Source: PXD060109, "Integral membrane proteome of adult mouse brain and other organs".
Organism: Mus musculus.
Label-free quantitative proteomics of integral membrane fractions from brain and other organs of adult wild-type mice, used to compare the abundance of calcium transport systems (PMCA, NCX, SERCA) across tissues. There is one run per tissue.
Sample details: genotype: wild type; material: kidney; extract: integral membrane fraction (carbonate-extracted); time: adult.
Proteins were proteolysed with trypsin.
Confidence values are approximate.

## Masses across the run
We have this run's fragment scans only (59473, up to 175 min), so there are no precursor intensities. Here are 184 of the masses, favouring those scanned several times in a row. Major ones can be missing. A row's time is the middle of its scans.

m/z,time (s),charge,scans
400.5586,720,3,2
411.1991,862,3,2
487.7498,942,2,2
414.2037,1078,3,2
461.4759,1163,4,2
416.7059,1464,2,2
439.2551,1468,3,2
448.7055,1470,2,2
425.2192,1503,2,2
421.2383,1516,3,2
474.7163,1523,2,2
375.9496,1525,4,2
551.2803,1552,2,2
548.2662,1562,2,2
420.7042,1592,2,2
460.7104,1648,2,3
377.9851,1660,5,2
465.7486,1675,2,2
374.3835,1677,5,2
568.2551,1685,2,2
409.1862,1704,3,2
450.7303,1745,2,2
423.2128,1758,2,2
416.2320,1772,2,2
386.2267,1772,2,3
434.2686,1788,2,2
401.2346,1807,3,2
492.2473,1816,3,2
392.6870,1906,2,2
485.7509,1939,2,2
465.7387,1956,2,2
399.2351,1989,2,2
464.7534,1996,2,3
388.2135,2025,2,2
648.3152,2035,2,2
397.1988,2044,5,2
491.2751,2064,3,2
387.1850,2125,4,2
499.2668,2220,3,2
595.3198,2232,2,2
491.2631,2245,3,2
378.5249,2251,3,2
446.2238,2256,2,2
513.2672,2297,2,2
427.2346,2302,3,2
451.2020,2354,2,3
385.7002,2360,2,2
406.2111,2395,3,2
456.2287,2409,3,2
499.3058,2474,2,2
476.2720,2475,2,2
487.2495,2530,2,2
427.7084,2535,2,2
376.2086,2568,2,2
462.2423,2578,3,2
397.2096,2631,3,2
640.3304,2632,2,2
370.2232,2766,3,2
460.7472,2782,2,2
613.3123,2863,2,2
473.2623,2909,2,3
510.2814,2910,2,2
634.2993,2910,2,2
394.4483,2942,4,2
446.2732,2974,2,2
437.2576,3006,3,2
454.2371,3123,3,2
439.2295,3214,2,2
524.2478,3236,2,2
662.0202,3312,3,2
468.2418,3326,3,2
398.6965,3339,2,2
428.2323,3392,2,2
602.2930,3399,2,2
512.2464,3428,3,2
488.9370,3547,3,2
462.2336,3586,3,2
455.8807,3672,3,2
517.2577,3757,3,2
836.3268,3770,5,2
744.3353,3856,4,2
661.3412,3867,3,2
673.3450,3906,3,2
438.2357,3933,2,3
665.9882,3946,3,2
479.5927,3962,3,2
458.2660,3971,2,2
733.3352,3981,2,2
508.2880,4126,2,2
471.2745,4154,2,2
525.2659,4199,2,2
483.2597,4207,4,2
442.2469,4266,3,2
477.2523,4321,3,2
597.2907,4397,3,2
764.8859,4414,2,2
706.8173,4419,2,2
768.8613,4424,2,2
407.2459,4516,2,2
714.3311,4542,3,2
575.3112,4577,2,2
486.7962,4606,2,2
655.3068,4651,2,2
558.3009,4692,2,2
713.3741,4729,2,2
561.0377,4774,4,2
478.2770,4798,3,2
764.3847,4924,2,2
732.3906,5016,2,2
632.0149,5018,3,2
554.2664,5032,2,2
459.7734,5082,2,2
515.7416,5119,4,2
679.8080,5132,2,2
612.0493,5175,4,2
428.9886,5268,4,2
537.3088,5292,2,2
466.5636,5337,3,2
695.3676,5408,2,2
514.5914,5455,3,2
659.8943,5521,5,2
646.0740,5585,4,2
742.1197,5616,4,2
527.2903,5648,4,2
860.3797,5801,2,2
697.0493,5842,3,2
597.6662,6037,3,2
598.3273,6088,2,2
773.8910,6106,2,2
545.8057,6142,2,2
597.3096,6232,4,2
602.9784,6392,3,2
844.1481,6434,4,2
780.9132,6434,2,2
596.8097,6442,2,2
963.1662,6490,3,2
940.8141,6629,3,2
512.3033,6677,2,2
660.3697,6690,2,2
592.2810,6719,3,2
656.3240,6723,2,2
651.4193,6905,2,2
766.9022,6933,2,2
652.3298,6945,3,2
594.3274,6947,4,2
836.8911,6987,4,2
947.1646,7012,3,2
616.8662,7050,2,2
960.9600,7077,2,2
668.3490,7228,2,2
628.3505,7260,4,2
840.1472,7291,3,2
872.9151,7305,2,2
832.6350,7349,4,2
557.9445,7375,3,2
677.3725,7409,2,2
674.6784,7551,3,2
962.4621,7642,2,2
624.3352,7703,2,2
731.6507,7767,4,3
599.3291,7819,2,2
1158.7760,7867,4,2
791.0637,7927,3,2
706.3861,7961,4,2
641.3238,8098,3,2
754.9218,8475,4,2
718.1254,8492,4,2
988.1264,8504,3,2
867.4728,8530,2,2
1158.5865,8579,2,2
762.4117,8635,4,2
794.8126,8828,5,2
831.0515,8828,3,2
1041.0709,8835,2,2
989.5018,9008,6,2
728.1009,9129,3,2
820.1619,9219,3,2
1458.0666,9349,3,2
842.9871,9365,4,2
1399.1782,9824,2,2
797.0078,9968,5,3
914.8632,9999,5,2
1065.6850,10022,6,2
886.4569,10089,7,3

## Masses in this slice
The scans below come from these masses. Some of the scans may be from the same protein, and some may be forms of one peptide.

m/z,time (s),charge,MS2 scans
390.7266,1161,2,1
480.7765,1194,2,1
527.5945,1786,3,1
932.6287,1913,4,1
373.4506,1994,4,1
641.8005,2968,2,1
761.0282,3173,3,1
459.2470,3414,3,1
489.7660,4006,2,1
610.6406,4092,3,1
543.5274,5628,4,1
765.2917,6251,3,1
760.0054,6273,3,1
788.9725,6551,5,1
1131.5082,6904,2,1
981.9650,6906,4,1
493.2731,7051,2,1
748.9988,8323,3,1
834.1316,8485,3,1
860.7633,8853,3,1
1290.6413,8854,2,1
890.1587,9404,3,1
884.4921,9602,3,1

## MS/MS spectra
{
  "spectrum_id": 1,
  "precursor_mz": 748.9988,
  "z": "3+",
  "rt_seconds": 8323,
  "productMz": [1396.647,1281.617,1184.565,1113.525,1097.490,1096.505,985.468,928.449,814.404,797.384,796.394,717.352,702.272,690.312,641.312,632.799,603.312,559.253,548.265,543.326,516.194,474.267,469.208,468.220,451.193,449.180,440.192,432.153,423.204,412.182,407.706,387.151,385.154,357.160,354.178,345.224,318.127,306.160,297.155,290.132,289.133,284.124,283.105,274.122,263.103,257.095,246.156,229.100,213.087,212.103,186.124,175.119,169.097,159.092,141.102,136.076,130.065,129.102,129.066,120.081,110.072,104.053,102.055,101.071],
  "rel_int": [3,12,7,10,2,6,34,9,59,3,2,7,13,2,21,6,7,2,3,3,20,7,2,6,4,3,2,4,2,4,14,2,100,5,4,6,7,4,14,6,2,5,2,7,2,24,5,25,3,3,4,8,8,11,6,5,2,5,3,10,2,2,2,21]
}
Likeliest peptide: C(+57.02)IQ(-17.03)MWFDPAQGNPNEEVAR
Chance of being right: 0.75
Lower-ranked matches: none
Interpreted peaks: y1 (175.119), y2 (246.156), y3 (345.224), y4 (474.267), y5 (603.312), y6 (717.352), y7 (814.404), y7 2+ (407.706), y8 (928.449), y9 (985.468), y10 (1113.525), y11 (1184.565), y12 (1281.617), y12 2+ (641.312), y13 (1396.647), b2 (274.122), b3 (385.154), b4 (516.194), b5 (702.272), y7-H2O (796.394), y7-NH3 (797.384), y10-NH3 (1096.505), y10-H2O 2+ (548.265), y12-NH3 2+ (632.799), y13-NH3 2+ (690.312), a3 (357.160), internal-PA-CO (141.102), internal-PA (169.097), internal-NP (212.103), internal-DP (213.087), internal-FD (263.103), internal-DPA (284.124), internal-MW-CO (290.132), internal-PAQ (297.155), internal-MW (318.127), internal-PAQG (354.178), internal-DPAQ (412.182), internal-WFD (449.180), internal-PAQGN (468.220), immonium Q (101.071), immonium E (102.055), immonium M (104.053), immonium F (120.081), immonium W (159.092)

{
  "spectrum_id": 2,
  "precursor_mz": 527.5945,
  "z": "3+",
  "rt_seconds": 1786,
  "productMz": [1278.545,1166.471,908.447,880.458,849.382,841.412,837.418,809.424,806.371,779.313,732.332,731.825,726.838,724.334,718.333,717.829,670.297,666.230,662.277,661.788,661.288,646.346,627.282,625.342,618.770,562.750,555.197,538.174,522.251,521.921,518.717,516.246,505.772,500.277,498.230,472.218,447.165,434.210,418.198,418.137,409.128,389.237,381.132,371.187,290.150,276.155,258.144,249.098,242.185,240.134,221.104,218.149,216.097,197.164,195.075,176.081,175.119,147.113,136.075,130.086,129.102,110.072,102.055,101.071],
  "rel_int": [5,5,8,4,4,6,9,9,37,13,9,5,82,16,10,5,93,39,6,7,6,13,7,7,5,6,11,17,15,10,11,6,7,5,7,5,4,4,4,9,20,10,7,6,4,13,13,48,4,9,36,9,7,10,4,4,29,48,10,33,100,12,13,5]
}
Likeliest peptide: KLSQEEYERQDR
Chance of being right: 0.99
Lower-ranked matches: none
Interpreted peaks: y1 (175.119), y2 (290.150), y3 (418.198), y7 2+ (498.230), y8 2+ (562.750), y10 2+ (670.297), y11 2+ (726.838), b2 (242.185), y6-NH3 (849.382), y10-H2O 2+ (661.288), y10-NH3 2+ (661.788), y11-H2O 2+ (717.829), y11-NH3 2+ (718.333), prec-NH3 3+ (521.921), immonium Q (101.071), immonium E (102.055), immonium Y (136.075), prec-NH3 3+ isotope (522.251)

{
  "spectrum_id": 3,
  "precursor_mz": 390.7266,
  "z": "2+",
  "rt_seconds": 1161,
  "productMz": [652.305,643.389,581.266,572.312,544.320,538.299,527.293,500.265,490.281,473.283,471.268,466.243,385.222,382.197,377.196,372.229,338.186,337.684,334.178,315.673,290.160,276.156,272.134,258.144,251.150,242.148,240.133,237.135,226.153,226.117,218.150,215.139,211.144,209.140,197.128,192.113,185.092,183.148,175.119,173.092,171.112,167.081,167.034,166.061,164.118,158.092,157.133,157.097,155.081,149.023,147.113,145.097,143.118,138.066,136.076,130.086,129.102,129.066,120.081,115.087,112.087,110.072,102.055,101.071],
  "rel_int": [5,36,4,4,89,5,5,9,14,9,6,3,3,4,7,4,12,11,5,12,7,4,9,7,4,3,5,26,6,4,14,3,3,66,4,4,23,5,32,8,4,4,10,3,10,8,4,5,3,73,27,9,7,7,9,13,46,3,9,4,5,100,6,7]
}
Likeliest peptide: HVAAINR
Chance of being right: 0.98
Lower-ranked matches: none
Interpreted peaks: y1 (175.119), y4 (473.283), y5 (544.320), y6 (643.389), b2 (237.135), y1-NH3 (158.092), y2-NH3 (272.134), y3-NH3 (385.222), y5-NH3 (527.293), b3-H2O (290.160), a2 (209.140), internal-VA-CO (143.118), internal-VA (171.112), internal-VAA (242.148), immonium H (110.072), immonium R-NH3 (112.087)

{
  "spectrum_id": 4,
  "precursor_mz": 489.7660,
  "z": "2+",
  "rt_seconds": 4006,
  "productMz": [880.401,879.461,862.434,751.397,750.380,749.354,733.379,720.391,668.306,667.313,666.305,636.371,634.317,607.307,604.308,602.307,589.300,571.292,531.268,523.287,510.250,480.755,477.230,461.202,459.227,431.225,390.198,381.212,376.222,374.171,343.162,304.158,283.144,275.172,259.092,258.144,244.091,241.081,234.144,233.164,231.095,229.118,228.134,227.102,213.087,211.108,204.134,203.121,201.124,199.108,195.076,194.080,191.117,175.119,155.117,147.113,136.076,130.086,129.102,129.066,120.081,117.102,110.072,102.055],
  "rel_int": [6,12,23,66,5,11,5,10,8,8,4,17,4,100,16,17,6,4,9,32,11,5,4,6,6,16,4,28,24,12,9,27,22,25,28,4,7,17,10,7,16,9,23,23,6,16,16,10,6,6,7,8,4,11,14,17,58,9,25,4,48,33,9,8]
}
Likeliest peptide: VQDIFTAGK
Chance of being right: 0.99
Lower-ranked matches: none
Interpreted peaks: y1 (147.113), y2 (204.134), y3 (275.172), y4 (376.222), y5 (523.287), y6 (636.371), y7 (751.397), y8 (879.461), b2 (228.134), b3 (343.162), y1-H2O (129.102), y1-NH3 (130.086), y3-NH3 (258.144), y8-NH3 (862.434), y8-H2O 2+ (431.225), b2-NH3 (211.108), immonium F (120.081)

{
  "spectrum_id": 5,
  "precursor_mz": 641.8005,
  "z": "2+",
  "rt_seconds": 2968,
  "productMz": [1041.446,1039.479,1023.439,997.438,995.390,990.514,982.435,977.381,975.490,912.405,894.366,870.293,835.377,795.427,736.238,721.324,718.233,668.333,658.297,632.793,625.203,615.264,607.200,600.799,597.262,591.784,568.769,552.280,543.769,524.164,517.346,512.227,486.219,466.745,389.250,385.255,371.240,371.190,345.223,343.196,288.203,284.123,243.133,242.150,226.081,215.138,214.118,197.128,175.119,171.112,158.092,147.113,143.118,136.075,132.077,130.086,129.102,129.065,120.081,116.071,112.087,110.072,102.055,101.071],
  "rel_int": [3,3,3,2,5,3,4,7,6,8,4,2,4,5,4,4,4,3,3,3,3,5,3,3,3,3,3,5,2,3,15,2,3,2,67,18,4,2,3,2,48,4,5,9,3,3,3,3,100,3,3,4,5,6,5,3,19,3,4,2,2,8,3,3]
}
Likeliest peptide: AGLEDEC(+47.98)KTLR
Chance of being right: 0.90
Lower-ranked matches: none
Interpreted peaks: y1 (175.119), y2 (288.203), y3 (389.250), y4 (517.346), y5 (668.333), y7 (912.405), y8 (1041.446), b2 (129.065), b3 (242.150), b4 (371.190), b5 (486.219), b6 (615.264), b8 (894.366), b9 (995.390), y1-NH3 (158.092), y3-H2O (371.240), y8-H2O (1023.439), y8-H2O 2+ (512.227), y9-H2O 2+ (568.769), b6-H2O (597.262), b9-H2O (977.381), a2 (101.071), a4 (343.196), prec-H2O 2+ (632.793), internal-GL-CO (143.118), internal-GL (171.112), internal-TL-H2O (197.128), internal-TL (215.138), internal-LE (243.133), internal-DEC(+47.98)K (524.164), immonium E (102.055), immonium R-NH3 (112.087)

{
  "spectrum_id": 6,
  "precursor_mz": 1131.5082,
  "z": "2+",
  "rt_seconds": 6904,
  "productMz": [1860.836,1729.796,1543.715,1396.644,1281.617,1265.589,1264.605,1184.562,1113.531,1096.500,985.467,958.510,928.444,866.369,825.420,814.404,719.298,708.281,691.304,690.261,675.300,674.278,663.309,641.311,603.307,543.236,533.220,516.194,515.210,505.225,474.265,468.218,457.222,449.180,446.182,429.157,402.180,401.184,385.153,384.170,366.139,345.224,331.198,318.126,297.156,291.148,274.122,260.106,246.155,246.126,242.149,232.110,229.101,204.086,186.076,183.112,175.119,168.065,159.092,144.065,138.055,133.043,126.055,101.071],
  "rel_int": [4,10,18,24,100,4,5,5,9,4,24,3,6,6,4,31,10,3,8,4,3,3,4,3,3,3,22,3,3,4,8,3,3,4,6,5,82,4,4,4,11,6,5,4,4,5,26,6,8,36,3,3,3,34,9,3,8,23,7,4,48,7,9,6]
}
Likeliest peptide: C(+57.02)IQMWFDPAQGNPNEEVAR
Chance of being right: 0.99
Lower-ranked matches: none
Interpreted peaks: y1 (175.119), y2 (246.155), y3 (345.224), y4 (474.265), y5 (603.307), y7 (814.404), y8 (928.444), y9 (985.467), y10 (1113.531), y11 (1184.562), y12 (1281.617), y12 2+ (641.311), y13 (1396.644), y14 (1543.715), y15 (1729.796), y16 (1860.836), b2 (274.122), b3 (402.180), b4 (533.220), b5 (719.298), b6 (866.369), y10-NH3 (1096.500), b3-H2O (384.170), b3-NH3 (385.153), b4-H2O (515.210), b4-NH3 (516.194), a1 (133.043), a2 (246.126), a4 (505.225), a5 (691.304), internal-QM-CO (232.110), internal-IQ (242.149), internal-QM (260.106), internal-PAQ (297.156), internal-MW (318.126), internal-QMW (446.182), internal-WFD (449.180), internal-PAQGN (468.218), immonium Q (101.071), immonium W (159.092)

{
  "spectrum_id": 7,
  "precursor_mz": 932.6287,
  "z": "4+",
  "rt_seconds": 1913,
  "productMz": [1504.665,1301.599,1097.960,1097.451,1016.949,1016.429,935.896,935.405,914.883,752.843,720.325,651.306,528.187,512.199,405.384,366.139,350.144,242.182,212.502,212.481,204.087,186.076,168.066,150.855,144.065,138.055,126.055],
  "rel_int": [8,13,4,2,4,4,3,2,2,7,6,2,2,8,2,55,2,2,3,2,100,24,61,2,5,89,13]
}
Likeliest peptide: none found

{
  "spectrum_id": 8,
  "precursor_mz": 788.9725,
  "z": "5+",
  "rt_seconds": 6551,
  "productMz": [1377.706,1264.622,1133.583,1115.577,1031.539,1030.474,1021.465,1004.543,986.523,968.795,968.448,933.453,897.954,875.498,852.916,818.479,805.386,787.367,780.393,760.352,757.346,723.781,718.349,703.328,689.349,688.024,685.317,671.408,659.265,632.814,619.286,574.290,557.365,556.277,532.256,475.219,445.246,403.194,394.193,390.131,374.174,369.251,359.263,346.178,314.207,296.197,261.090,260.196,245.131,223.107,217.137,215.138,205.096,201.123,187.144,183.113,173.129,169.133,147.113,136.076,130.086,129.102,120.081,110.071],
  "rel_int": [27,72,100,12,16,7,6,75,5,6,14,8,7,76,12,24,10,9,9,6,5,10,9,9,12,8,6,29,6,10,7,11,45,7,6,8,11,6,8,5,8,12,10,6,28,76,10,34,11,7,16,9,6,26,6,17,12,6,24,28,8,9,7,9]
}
Likeliest peptide: REVM(+15.99)SVSYASTNLEWLHGC(+57.02)PPPYHTFEEPTYVK
Chance of being right: 0.60
Lower-ranked matches: none
Interpreted peaks: y1 (147.113), y14 2+ (852.916), b4 (532.256), b5 (619.286), b6 (718.349), b7 (805.386), b7 2+ (403.194), b8 (968.448), y1-H2O (129.102), y1-NH3 (130.086), b7-H2O 2+ (394.193), b18-NH3 2+ (1030.474), immonium H (110.071), immonium F (120.081), immonium Y (136.076)
Likely co-fragmented peptide: VTLMEEGFNPTVIK, 2+, precursor 789.41. Ions: b2 (201.123), y2 (260.196), b3 (314.207), y3 (359.263), b4 (445.246), y5 (557.365), b5 (574.290), y6 (671.408), b6 (703.328), b7 (760.352), y7 (818.479), y8 (875.498), y9 (1004.543), b9 (1021.465), y10 (1133.583), y11 (1264.622), y12 (1377.706)

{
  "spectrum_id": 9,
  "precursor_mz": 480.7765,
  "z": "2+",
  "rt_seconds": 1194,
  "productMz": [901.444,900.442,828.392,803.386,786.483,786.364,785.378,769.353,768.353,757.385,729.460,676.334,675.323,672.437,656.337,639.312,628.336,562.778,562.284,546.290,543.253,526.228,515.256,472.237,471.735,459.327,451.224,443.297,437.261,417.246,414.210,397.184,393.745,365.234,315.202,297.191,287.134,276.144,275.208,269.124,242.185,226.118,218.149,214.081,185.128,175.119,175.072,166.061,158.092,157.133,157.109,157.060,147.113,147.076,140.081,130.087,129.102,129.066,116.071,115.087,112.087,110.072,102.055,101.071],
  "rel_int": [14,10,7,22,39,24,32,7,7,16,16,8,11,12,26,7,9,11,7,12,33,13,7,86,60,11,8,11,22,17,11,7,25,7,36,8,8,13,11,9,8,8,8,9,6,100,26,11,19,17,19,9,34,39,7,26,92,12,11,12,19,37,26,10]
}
Likeliest peptide: SSGGGGVALKK
Chance of being right: 0.99
Lower-ranked matches: none
Interpreted peaks: y1 (147.113), y2 (275.208), y4 (459.327), y7 (672.437), y8 (729.460), y8 2+ (365.234), y9 (786.483), y9 2+ (393.745), y10 2+ (437.261), b2 (175.072), y1-H2O (129.102), y1-NH3 (130.087), b2-H2O (157.060), b3-H2O (214.081), a2 (147.076)

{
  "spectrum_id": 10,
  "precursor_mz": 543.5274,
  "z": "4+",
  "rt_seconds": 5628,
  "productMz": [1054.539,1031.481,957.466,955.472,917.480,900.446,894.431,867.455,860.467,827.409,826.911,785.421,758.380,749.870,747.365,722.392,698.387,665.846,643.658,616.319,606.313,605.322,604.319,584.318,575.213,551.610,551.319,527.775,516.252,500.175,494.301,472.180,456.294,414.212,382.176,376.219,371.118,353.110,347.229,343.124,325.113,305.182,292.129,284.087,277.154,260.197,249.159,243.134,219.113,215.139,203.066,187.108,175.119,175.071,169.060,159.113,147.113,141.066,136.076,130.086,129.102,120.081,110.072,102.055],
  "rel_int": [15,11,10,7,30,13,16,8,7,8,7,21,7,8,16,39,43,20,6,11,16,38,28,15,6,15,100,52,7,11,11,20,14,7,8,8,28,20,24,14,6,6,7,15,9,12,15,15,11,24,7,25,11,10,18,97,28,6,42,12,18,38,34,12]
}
Likeliest peptide: LEIYHQDKIHFMC(+57.02)PLAR
Chance of being right: 0.99
Lower-ranked matches: none
Interpreted peaks: y1 (175.119), y4 (456.294), y5 (616.319), y6 (747.365), y7 (894.431), y8 (1031.481), y8 2+ (516.252), y12 2+ (758.380), y13 2+ (826.911), y13 3+ (551.610), y15 3+ (643.658), b2 (243.134), y12-NH3 2+ (749.870), a2 (215.139), internal-IYH (414.212), immonium E (102.055), immonium H (110.072), immonium F (120.081), immonium Y (136.076), y13 2+ isotope (827.409)
Likely co-fragmented peptide: SVIYIHGGGWALASAK, 3+, precursor 543.96. Ions: y1 (147.113), b2 (187.108), y3 (305.182), y4 (376.219), y9 (860.467), y10 (917.480), y11 (1054.539)

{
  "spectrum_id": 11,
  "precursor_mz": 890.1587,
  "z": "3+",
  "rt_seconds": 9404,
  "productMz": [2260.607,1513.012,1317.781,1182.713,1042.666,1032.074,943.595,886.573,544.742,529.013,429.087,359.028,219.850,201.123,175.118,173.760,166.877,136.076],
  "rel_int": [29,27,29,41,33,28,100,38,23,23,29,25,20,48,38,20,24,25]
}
Likeliest peptide: DIGTLYLLFGAWAGM(+15.99)VGTALSILIR with an M+1 precursor
Chance of being right: 0.45
Lower-ranked matches: DIGTLYLLFGAW(+15.99)AGMVGTALSILIR with an M+1 precursor, 0.15
Interpreted peaks (best match): y1 (175.118), y8 (886.573), y9 (943.595), y10 (1042.666), a2 (201.123), immonium Y (136.076)

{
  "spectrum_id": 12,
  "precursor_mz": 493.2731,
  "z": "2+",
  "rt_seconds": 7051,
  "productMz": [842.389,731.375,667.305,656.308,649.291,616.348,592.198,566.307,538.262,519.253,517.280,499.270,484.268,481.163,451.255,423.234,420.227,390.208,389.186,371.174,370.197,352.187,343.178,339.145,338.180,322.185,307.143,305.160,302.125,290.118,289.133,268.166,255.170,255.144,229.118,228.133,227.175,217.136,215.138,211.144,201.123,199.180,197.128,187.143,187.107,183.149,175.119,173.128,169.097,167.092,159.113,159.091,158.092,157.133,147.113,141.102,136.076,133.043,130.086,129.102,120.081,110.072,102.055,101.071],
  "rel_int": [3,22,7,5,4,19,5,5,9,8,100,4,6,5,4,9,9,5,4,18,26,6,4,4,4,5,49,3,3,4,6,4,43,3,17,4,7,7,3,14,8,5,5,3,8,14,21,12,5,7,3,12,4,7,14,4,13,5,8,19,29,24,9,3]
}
Likeliest peptide: (+27.99)-ILDVPLC(+57.02)K
Chance of being right: 0.85
Lower-ranked matches: none
Interpreted peaks: y1 (147.113), y2 (307.143), y3 (420.227), y4 (517.280), y5 (616.348), y6 (731.375), b2 (255.170), b3 (370.197), y1-H2O (129.102), y1-NH3 (130.086), y2-H2O (289.133), y2-NH3 (290.118), y4-H2O (499.270), b3-H2O (352.187), b4-H2O (451.255), a2 (227.175), prec-H2O 2+ (484.268), internal-PL-CO (183.149), internal-VP (197.128), internal-LD-CO (201.123), internal-PL (211.144), internal-LD (229.118), internal-PLC(+57.02) (371.174), immonium C(cam) (133.043)

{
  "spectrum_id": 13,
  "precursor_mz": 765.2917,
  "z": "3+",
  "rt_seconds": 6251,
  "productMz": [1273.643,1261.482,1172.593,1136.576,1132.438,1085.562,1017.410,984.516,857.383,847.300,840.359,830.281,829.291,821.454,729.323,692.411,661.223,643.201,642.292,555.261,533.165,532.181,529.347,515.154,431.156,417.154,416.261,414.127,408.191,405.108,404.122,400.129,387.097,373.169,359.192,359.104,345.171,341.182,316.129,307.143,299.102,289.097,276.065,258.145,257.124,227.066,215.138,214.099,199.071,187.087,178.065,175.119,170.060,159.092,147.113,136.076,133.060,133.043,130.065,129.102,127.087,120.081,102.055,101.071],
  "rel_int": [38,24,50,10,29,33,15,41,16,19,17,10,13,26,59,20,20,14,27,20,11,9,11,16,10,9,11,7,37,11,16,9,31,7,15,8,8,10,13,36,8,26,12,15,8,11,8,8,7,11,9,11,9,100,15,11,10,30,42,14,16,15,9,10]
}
Likeliest peptide: EDC(+57.02)QQWWEDC(+57.02)QSSFTC(+57.02)K
Chance of being right: 0.99
Lower-ranked matches: none
Interpreted peaks: y1 (147.113), y2 (307.143), y3 (408.191), y4 (555.261), y5 (642.292), y6 (729.323), y7 (857.383), y8 (1017.410), y9 (1132.438), y10 (1261.482), b3 (405.108), b4 (533.165), b5 (661.223), b6 (847.300), y1-H2O (129.102), y7-NH3 (840.359), b2-H2O (227.066), b3-H2O (387.097), b4-H2O (515.154), b6-H2O (829.291), b6-NH3 (830.281), a1 (102.055), internal-QQ (257.124), internal-DC(+57.02) (276.065), internal-C(+57.02)Q (289.097), internal-WE (316.129), internal-WW-CO (345.171), internal-WW (373.169), internal-DC(+57.02)Q (404.122), internal-C(+57.02)QQ (417.154), internal-WED (431.156), internal-DC(+57.02)QQ (532.181), immonium Q (101.071), immonium F (120.081), immonium C(cam) (133.043), immonium W (159.092)
Likely co-fragmented peptide: SGITSTYEYLQLR, 2+, precursor 765.89. Ions: y1 (175.119), b3 (258.145), b4 (359.192), y3 (416.261), y4 (529.347), y5 (692.411), y6 (821.454), y7 (984.516), y8 (1085.562), y9 (1172.593), y10 (1273.643)

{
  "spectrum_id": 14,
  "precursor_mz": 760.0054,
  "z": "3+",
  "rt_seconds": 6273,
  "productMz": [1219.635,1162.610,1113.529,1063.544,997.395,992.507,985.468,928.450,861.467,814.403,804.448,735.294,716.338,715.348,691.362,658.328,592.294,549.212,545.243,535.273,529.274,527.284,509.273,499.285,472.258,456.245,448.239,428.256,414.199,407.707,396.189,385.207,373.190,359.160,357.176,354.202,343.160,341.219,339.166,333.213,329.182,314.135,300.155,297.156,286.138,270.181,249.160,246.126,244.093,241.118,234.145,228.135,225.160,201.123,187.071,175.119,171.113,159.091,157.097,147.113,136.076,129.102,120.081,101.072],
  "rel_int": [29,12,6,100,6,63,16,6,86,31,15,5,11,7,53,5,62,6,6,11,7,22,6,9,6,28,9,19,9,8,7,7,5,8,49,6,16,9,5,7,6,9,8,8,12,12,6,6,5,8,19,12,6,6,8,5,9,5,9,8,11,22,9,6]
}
Compared with scan 6, the neutral mass is about 15.99 Da heavier. Shared peaks include scan 6's y1, y7, y8, y9 and y10. Moved by the same mass: that scan's b4 to 549.212, b5 to 735.294.
Likeliest peptide: C(+57.02)IQM(+15.99)WFDPAQGNPNEEVAR
Chance of being right: 0.90
Lower-ranked matches: none
Interpreted peaks: y1 (175.119), y7 (814.403), y7 2+ (407.707), y8 (928.450), y9 (985.468), y10 (1113.529), b4 (549.212), b5 (735.294), b7 (997.395), a2 (246.126), immonium Q (101.072), immonium F (120.081), immonium W (159.091)
Likely co-fragmented peptide: ADIGVAMGIVGSDVSK, 2+, precursor 759.90. Ions: y1 (147.113), b2 (187.071), y2 (234.145), b3 (300.155), y3 (333.213), b4 (357.176), y4 (448.239), b5 (456.245), b6 (527.284), y5 (535.273), y6 (592.294), b7 (658.328), y7 (691.362), b8 (715.348), y8 (804.448), y9 (861.467), y10 (992.507), y11 (1063.544), y12 (1162.610), y13 (1219.635)

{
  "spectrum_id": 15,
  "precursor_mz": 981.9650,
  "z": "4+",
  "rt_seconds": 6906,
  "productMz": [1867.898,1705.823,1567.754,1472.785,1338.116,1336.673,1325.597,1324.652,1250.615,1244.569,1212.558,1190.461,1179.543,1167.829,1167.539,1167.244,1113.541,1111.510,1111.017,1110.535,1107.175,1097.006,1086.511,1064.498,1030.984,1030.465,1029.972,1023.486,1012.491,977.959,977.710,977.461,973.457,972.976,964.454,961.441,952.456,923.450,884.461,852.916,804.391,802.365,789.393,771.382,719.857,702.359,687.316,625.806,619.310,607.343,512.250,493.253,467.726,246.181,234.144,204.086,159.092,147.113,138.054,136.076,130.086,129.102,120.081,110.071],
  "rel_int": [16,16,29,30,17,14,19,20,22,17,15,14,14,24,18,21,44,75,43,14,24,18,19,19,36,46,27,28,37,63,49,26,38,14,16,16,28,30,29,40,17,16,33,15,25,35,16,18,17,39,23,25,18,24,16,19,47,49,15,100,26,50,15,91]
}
Likeliest peptide: REVMSVSYASTNLEWLHGC(+57.02)PPPYHTFEEPTYVK
Chance of being right: 0.99
Lower-ranked matches: none
Interpreted peaks: y1 (147.113), y2 (246.181), y5 (607.343), y8 (1012.491), y9 (1113.541), y10 (1250.615), y10 2+ (625.806), y13 2+ (804.391), y14 2+ (852.916), y16 2+ (961.441), y17 2+ (1029.972), y18 2+ (1086.511), y19 2+ (1179.543), b6 (702.359), b7 (789.393), b8 (952.456), b9 (1023.486), b9 2+ (512.250), b10 (1110.535), b12 (1325.597), b13 2+ (719.857), b14 (1567.754), b18 2+ (1030.984), b19 2+ (1111.017), b23 2+ (1338.116), y1-H2O (129.102), y1-NH3 (130.086), b7-H2O (771.382), b8-H2O 2+ (467.726), prec-H2O 4+ (977.461), prec-NH3 4+ (977.710), immonium H (110.071), immonium F (120.081), immonium Y (136.076), immonium W (159.092), prec-NH3 4+ isotope (977.959), y17 2+ isotope (1030.465), b19 2+ isotope (1111.510)

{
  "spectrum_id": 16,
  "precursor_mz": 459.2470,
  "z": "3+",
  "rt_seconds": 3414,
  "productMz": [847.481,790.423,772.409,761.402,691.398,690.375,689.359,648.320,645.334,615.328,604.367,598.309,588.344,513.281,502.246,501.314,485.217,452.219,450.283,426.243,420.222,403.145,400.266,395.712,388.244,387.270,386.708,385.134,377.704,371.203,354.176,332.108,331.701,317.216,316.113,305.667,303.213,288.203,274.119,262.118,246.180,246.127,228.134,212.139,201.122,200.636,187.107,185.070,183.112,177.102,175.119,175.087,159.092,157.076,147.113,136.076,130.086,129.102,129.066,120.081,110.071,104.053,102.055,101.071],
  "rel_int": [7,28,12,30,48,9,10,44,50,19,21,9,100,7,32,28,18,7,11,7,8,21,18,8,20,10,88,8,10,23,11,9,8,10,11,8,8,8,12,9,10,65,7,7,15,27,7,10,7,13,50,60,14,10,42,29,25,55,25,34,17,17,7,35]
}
Likeliest peptide: KQNMILSDEAVK
Chance of being right: 0.99
Lower-ranked matches: none
Interpreted peaks: y1 (147.113), y2 (246.180), y3 (317.216), y6 (648.320), y7 (761.402), b3 (371.203), b4 (502.246), b5 (615.328), y1-H2O (129.102), y1-NH3 (130.086), b2-H2O 2+ (120.081), b3-NH3 (354.176), b3-H2O 2+ (177.102), b4-NH3 (485.217), internal-DEA (316.113), internal-SDE (332.108), internal-SDEA (403.145), immonium Q (101.071), immonium E (102.055), immonium M (104.053)

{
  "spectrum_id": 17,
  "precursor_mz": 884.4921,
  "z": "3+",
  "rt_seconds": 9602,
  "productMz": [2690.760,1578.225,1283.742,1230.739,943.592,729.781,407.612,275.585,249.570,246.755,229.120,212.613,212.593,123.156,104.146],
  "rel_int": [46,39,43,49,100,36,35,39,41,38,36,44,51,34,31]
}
Likeliest peptide: DIGTLYLLFGAWAGMVGTALSILIR
Chance of being right: 0.60
Lower-ranked matches: none
Interpreted peaks: y9 (943.592), y12 (1230.739), b2 (229.120), y13-H2O (1283.742)

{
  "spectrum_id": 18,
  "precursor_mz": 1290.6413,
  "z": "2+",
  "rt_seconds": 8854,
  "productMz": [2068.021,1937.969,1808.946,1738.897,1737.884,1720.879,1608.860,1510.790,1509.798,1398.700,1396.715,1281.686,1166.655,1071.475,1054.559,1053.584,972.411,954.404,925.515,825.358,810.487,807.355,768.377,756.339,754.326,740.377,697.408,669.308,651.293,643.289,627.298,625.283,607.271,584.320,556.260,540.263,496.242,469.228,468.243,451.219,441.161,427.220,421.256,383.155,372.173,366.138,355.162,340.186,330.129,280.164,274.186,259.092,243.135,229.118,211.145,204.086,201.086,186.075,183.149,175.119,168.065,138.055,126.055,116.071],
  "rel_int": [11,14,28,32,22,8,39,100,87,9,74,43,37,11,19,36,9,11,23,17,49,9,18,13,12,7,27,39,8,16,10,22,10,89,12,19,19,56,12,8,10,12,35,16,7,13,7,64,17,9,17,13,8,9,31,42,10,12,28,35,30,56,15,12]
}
Likeliest peptide: ESSPLEEAEVLDDIQDLIYFVR
Chance of being right: 0.99
Lower-ranked matches: none
Interpreted peaks: y1 (175.119), y2 (274.186), y3 (421.256), y4 (584.320), y5 (697.408), y6 (810.487), y7 (925.515), y8 (1053.584), y9 (1166.655), y10 (1281.686), y11 (1396.715), y12 (1509.798), y13 (1608.860), y14 (1737.884), y15 (1808.946), y16 (1937.969), b6 (643.289), b9 (972.411), b10 (1071.475), y14-NH3 (1720.879), b4-H2O (383.155), b5-H2O (496.242), b6-H2O (625.283), b7-H2O (754.326), b8-H2O (825.358), b9-H2O (954.404), internal-PL-CO (183.149), internal-EA (201.086), internal-PL (211.145), internal-EV (229.118), internal-LE (243.135), internal-EE (259.092), internal-EEA (330.129), internal-PLE (340.186), internal-SPLE (427.220), internal-PLEE (469.228), internal-PLEEA (540.263), internal-PLEEAE (669.308), y12 isotope (1510.790), y14 isotope (1738.897)

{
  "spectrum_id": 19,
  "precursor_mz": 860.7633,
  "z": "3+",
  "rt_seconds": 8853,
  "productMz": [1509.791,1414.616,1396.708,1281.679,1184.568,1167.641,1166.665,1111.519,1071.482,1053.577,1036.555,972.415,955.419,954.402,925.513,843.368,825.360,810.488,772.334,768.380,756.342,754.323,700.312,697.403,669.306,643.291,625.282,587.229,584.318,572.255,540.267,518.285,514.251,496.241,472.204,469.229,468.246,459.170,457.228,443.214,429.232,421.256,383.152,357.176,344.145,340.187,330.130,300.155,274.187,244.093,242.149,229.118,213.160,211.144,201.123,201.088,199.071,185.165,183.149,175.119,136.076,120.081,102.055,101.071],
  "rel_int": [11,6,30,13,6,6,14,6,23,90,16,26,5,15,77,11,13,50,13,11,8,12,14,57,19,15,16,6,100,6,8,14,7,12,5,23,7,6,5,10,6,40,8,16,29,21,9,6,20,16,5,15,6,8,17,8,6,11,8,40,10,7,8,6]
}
The same neutral mass as scan 18, at another charge and at about the same time. The peaks in common include scan 18's y5, y6, y7, y8, y9, y10, y11 and y12.
Likeliest peptide: ESSPLEEAEVLDDIQDLIYFVR
Chance of being right: 0.99
Lower-ranked matches: none
Interpreted peaks: y1 (175.119), y2 (274.187), y3 (421.256), y4 (584.318), y5 (697.403), y6 (810.488), y7 (925.513), y8 (1053.577), y9 (1166.665), y10 (1281.679), y11 (1396.708), y12 (1509.791), b5 (514.251), b6 (643.291), b7 (772.334), b8 (843.368), b9 (972.415), b10 (1071.482), b11 (1184.568), b13 (1414.616), y8-NH3 (1036.555), y8-H2O 2+ (518.285), b2-H2O (199.071), b4-H2O (383.152), b5-H2O (496.241), b6-H2O (625.282), b7-H2O (754.323), b8-H2O (825.360), b9-H2O (954.402), a1 (102.055), internal-PL-CO (183.149), internal-VL-CO (185.165), internal-EA (201.088), internal-EV-CO (201.123), internal-PL (211.144), internal-VL (213.160), internal-EV (229.118), internal-IQ (242.149), internal-QD (244.093), internal-AEV (300.155), internal-EEA (330.130), internal-PLE (340.187), internal-LDD (344.145), internal-DIQ (357.176), internal-LEEA (443.214), internal-EVLD (457.228), internal-EEAE (459.170), internal-PLEE (469.229), internal-DDIQ (472.204), internal-PLEEA (540.267), internal-PLEEAE (669.306), immonium Q (101.071), immonium F (120.081), immonium Y (136.076)

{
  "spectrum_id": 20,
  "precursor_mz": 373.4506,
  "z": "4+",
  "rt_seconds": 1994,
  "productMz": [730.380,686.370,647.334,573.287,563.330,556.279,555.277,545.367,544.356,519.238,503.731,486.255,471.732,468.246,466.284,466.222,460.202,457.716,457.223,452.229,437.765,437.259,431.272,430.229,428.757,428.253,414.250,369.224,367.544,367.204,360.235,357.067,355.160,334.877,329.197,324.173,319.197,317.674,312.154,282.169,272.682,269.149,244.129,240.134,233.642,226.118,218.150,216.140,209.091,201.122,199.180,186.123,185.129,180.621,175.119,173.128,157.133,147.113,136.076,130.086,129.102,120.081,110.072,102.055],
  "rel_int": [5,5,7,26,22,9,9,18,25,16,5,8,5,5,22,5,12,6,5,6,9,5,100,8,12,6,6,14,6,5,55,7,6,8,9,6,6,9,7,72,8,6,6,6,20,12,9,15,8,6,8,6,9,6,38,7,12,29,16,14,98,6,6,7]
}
Likeliest peptide: KLEDDRSSLQTAK
Chance of being right: 0.90
Lower-ranked matches: none
Interpreted peaks: y1 (147.113), y2 (218.150), y3 (319.197), b4 (486.255), b8 2+ (466.222), y1-H2O (129.102), y1-NH3 (130.086), y2-NH3 (201.122), y4-NH3 (430.229), b4-H2O (468.246), b8-H2O 2+ (457.223), b8-NH3 2+ (457.716), immonium E (102.055)

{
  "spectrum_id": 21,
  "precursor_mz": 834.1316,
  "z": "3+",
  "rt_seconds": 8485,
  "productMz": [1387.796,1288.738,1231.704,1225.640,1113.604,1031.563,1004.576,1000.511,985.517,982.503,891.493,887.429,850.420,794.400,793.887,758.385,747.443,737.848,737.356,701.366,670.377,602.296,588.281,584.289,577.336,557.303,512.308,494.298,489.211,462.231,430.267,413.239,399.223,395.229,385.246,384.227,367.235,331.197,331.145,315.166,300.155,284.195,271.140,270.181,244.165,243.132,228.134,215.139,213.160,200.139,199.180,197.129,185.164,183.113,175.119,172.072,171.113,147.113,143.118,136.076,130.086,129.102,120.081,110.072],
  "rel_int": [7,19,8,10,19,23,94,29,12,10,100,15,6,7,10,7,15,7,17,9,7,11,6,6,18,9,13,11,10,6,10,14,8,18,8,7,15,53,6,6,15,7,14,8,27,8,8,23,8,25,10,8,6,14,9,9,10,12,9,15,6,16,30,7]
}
Likeliest peptide: EIGLVSAC(+57.02)GIIVGNIIGSGIFVSPK
Chance of being right: 0.99
Lower-ranked matches: none
Interpreted peaks: y1 (147.113), y2 (244.165), y3 (331.197), y4 (430.267), y5 (577.336), y7 (747.443), y9 (891.493), y10 (1004.576), y12 (1231.704), y13 (1288.738), y14 (1387.796), b2 (243.132), b3 (300.155), b4 (413.239), b5 (512.308), b7 (670.377), b9 (887.429), b10 (1000.511), b11 (1113.604), y1-H2O (129.102), y1-NH3 (130.086), b4-H2O (395.229), b5-H2O (494.298), b10-H2O (982.503), a2 (215.139), a4 (385.246), internal-IG-CO (143.118), internal-IG (171.113), internal-GN (172.072), internal-LV-CO (185.164), internal-NI-CO (200.139), internal-LV (213.160), internal-NI (228.134), internal-GLV (270.181), internal-VGN (271.140), internal-IGL (284.195), internal-IGSG (315.166), internal-C(+57.02)GI (331.145), internal-IVGN (384.227), immonium F (120.081)

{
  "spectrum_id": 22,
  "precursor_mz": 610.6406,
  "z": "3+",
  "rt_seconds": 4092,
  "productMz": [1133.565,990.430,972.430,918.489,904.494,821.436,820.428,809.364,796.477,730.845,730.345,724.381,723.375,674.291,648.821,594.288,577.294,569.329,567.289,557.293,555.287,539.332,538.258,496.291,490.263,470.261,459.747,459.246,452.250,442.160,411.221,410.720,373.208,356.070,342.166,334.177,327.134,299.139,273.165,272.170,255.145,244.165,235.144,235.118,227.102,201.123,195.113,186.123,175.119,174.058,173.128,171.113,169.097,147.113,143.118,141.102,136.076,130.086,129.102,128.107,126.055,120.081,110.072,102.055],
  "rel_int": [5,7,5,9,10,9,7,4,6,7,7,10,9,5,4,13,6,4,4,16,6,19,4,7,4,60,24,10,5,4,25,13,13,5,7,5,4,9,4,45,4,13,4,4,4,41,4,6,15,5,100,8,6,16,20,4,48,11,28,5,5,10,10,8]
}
Likeliest peptide: SIAVYYDNPHTVPPEK
Chance of being right: 0.99
Lower-ranked matches: none
Interpreted peaks: y1 (147.113), y3 (373.208), y4 (470.261), y5 (569.329), y8 (904.494), y10 (1133.565), y10 2+ (567.289), y11 2+ (648.821), y12 2+ (730.345), b2 (201.123), y1-H2O (129.102), y1-NH3 (130.086), y4-H2O (452.250), a2 (173.128), a3 (244.165), internal-AV-CO (143.118), internal-AV (171.113), internal-PP (195.113), internal-PE (227.102), internal-PH (235.118), internal-YY-CO (299.139), internal-YY (327.134), internal-AVY (334.177), internal-YYD (442.160), immonium E (102.055), immonium H (110.072), immonium Y (136.076), y12 2+ isotope (730.845)

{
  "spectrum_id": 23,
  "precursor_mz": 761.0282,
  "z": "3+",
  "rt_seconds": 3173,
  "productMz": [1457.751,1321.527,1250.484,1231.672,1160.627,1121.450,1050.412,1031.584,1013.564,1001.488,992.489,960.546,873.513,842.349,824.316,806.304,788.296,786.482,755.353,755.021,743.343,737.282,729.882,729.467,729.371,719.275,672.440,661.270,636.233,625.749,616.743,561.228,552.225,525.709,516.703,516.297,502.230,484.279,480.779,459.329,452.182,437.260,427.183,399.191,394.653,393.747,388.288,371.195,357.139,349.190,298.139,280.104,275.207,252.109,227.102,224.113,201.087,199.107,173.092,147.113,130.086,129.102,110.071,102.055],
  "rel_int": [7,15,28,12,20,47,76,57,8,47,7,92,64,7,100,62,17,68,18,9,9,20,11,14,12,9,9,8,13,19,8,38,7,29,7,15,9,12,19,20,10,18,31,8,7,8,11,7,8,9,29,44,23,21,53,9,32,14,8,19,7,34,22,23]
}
Against scan 9, this peptide measures about 1320.52 Da heavier. Shared peaks include scan 9's y1, y2, y4, y7, y8, y9, y9 2+ and y10 2+.
Likeliest peptide: (+27.99)-NHPGSDTSPEAEASSGGGGVALKK
Chance of being right: 0.85
Lower-ranked matches: none
Interpreted peaks: y1 (147.113), y2 (275.207), y3 (388.288), y4 (459.329), y7 (672.440), y8 (729.467), y9 (786.482), y9 2+ (393.747), y10 (873.513), y10 2+ (437.260), y11 (960.546), y11 2+ (480.779), y12 (1031.584), y12 2+ (516.297), y13 (1160.627), y14 (1231.672), y16 (1457.751), y22 2+ (1001.488), b2 (280.104), b6 (636.233), b7 (737.282), b8 (824.316), b10 (1050.412), b10 2+ (525.709), b11 (1121.450), b11 2+ (561.228), b12 (1250.484), b12 2+ (625.749), b13 (1321.527), b13 2+ (661.270), y1-H2O (129.102), y1-NH3 (130.086), y12-H2O (1013.564), y22-H2O 2+ (992.489), b7-H2O (719.275), b8-H2O (806.304), b9-H2O 2+ (452.182), b10-H2O 2+ (516.703), b11-H2O 2+ (552.225), b12-H2O 2+ (616.743), a2 (252.109), prec-H2O 3+ (755.021), prec-NH3 3+ (755.353), internal-EA-CO (173.092), internal-PE-CO (199.107), internal-EA (201.087), internal-PE (227.102), internal-PEA (298.139), internal-PGSD (357.139), internal-PEAE (427.183), immonium E (102.055), immonium H (110.071)

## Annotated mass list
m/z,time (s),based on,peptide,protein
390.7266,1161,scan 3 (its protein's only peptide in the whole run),HVAAINR,Uroc1 (rests on one peptide)
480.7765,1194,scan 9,SSGGGGVALKK,Slc7a8
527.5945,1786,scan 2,KLSQEEYERQDR,Mia3
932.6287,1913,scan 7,unknown,-
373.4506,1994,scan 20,KLEDDRSSLQTAK,Mia3
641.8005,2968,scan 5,AGLEDEC(+47.98)KTLR,Mia3
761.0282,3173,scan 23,(+27.99)-NHPGSDTSPEAEASSGGGGVALKK,Slc7a8
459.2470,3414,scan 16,KQNMILSDEAVK,Mia3
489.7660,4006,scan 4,VQDIFTAGK,Slc7a8
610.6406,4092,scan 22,SIAVYYDNPHTVPPEK,Tex264
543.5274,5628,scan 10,LEIYHQDKIHFMC(+57.02)PLAR,Tex264
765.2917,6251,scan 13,EDC(+57.02)QQWWEDC(+57.02)QSSFTC(+57.02)K,Folr1
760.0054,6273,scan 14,C(+57.02)IQM(+15.99)WFDPAQGNPNEEVAR,Folr1
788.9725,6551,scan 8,REVM(+15.99)SVSYASTNLEWLHGC(+57.02)PPPYHTFEEPTYVK (uncertain),"Mtco1, if the peptide is right"
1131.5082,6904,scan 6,C(+57.02)IQMWFDPAQGNPNEEVAR,Folr1
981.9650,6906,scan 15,REVMSVSYASTNLEWLHGC(+57.02)PPPYHTFEEPTYVK,Mtco1
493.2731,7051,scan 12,(+27.99)-ILDVPLC(+57.02)K,Folr1
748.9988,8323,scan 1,C(+57.02)IQ(-17.03)MWFDPAQGNPNEEVAR (uncertain),"Folr1, if the peptide is right"
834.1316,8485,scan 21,EIGLVSAC(+57.02)GIIVGNIIGSGIFVSPK,Slc7a8
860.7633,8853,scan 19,ESSPLEEAEVLDDIQDLIYFVR,Mia3
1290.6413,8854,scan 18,ESSPLEEAEVLDDIQDLIYFVR,Mia3
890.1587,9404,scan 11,DIGTLYLLFGAWAGM(+15.99)VGTALSILIR with an M+1 precursor (only a guess),"Mtco1, if the peptide is right"
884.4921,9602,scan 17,DIGTLYLLFGAWAGMVGTALSILIR (uncertain),"Mtco1, if the peptide is right"

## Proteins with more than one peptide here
- Scans 2, 5, 16, 18, 19 and 20: 5 peptides of Transport and Golgi organization protein 1 homolog (Mia3, Q8BI84). These scans cover residues 989-1010, 1280-1291, 1521-1544 and 1564-1575 of its 1930 residues.
- Scans 4, 9, 21 and 23: 4 peptides of Large neutral amino acids transporter small subunit 2 (Slc7a8, Q9QXW9). These scans cover residues 14-62 and 185-193 of its 531 residues.
- Scans 6, 12, 13 and 14: 3 peptides of Folate receptor alpha (Folr1, P35846). These scans cover residues 127-151 and 207-225 of its 255 residues. Scan 1 may belong here too.
- Scans 10 and 22: 2 peptides of Testis-expressed protein 264 homolog (Tex264, E9Q137). These scans cover residues 76-91 and 170-186 of its 309 residues.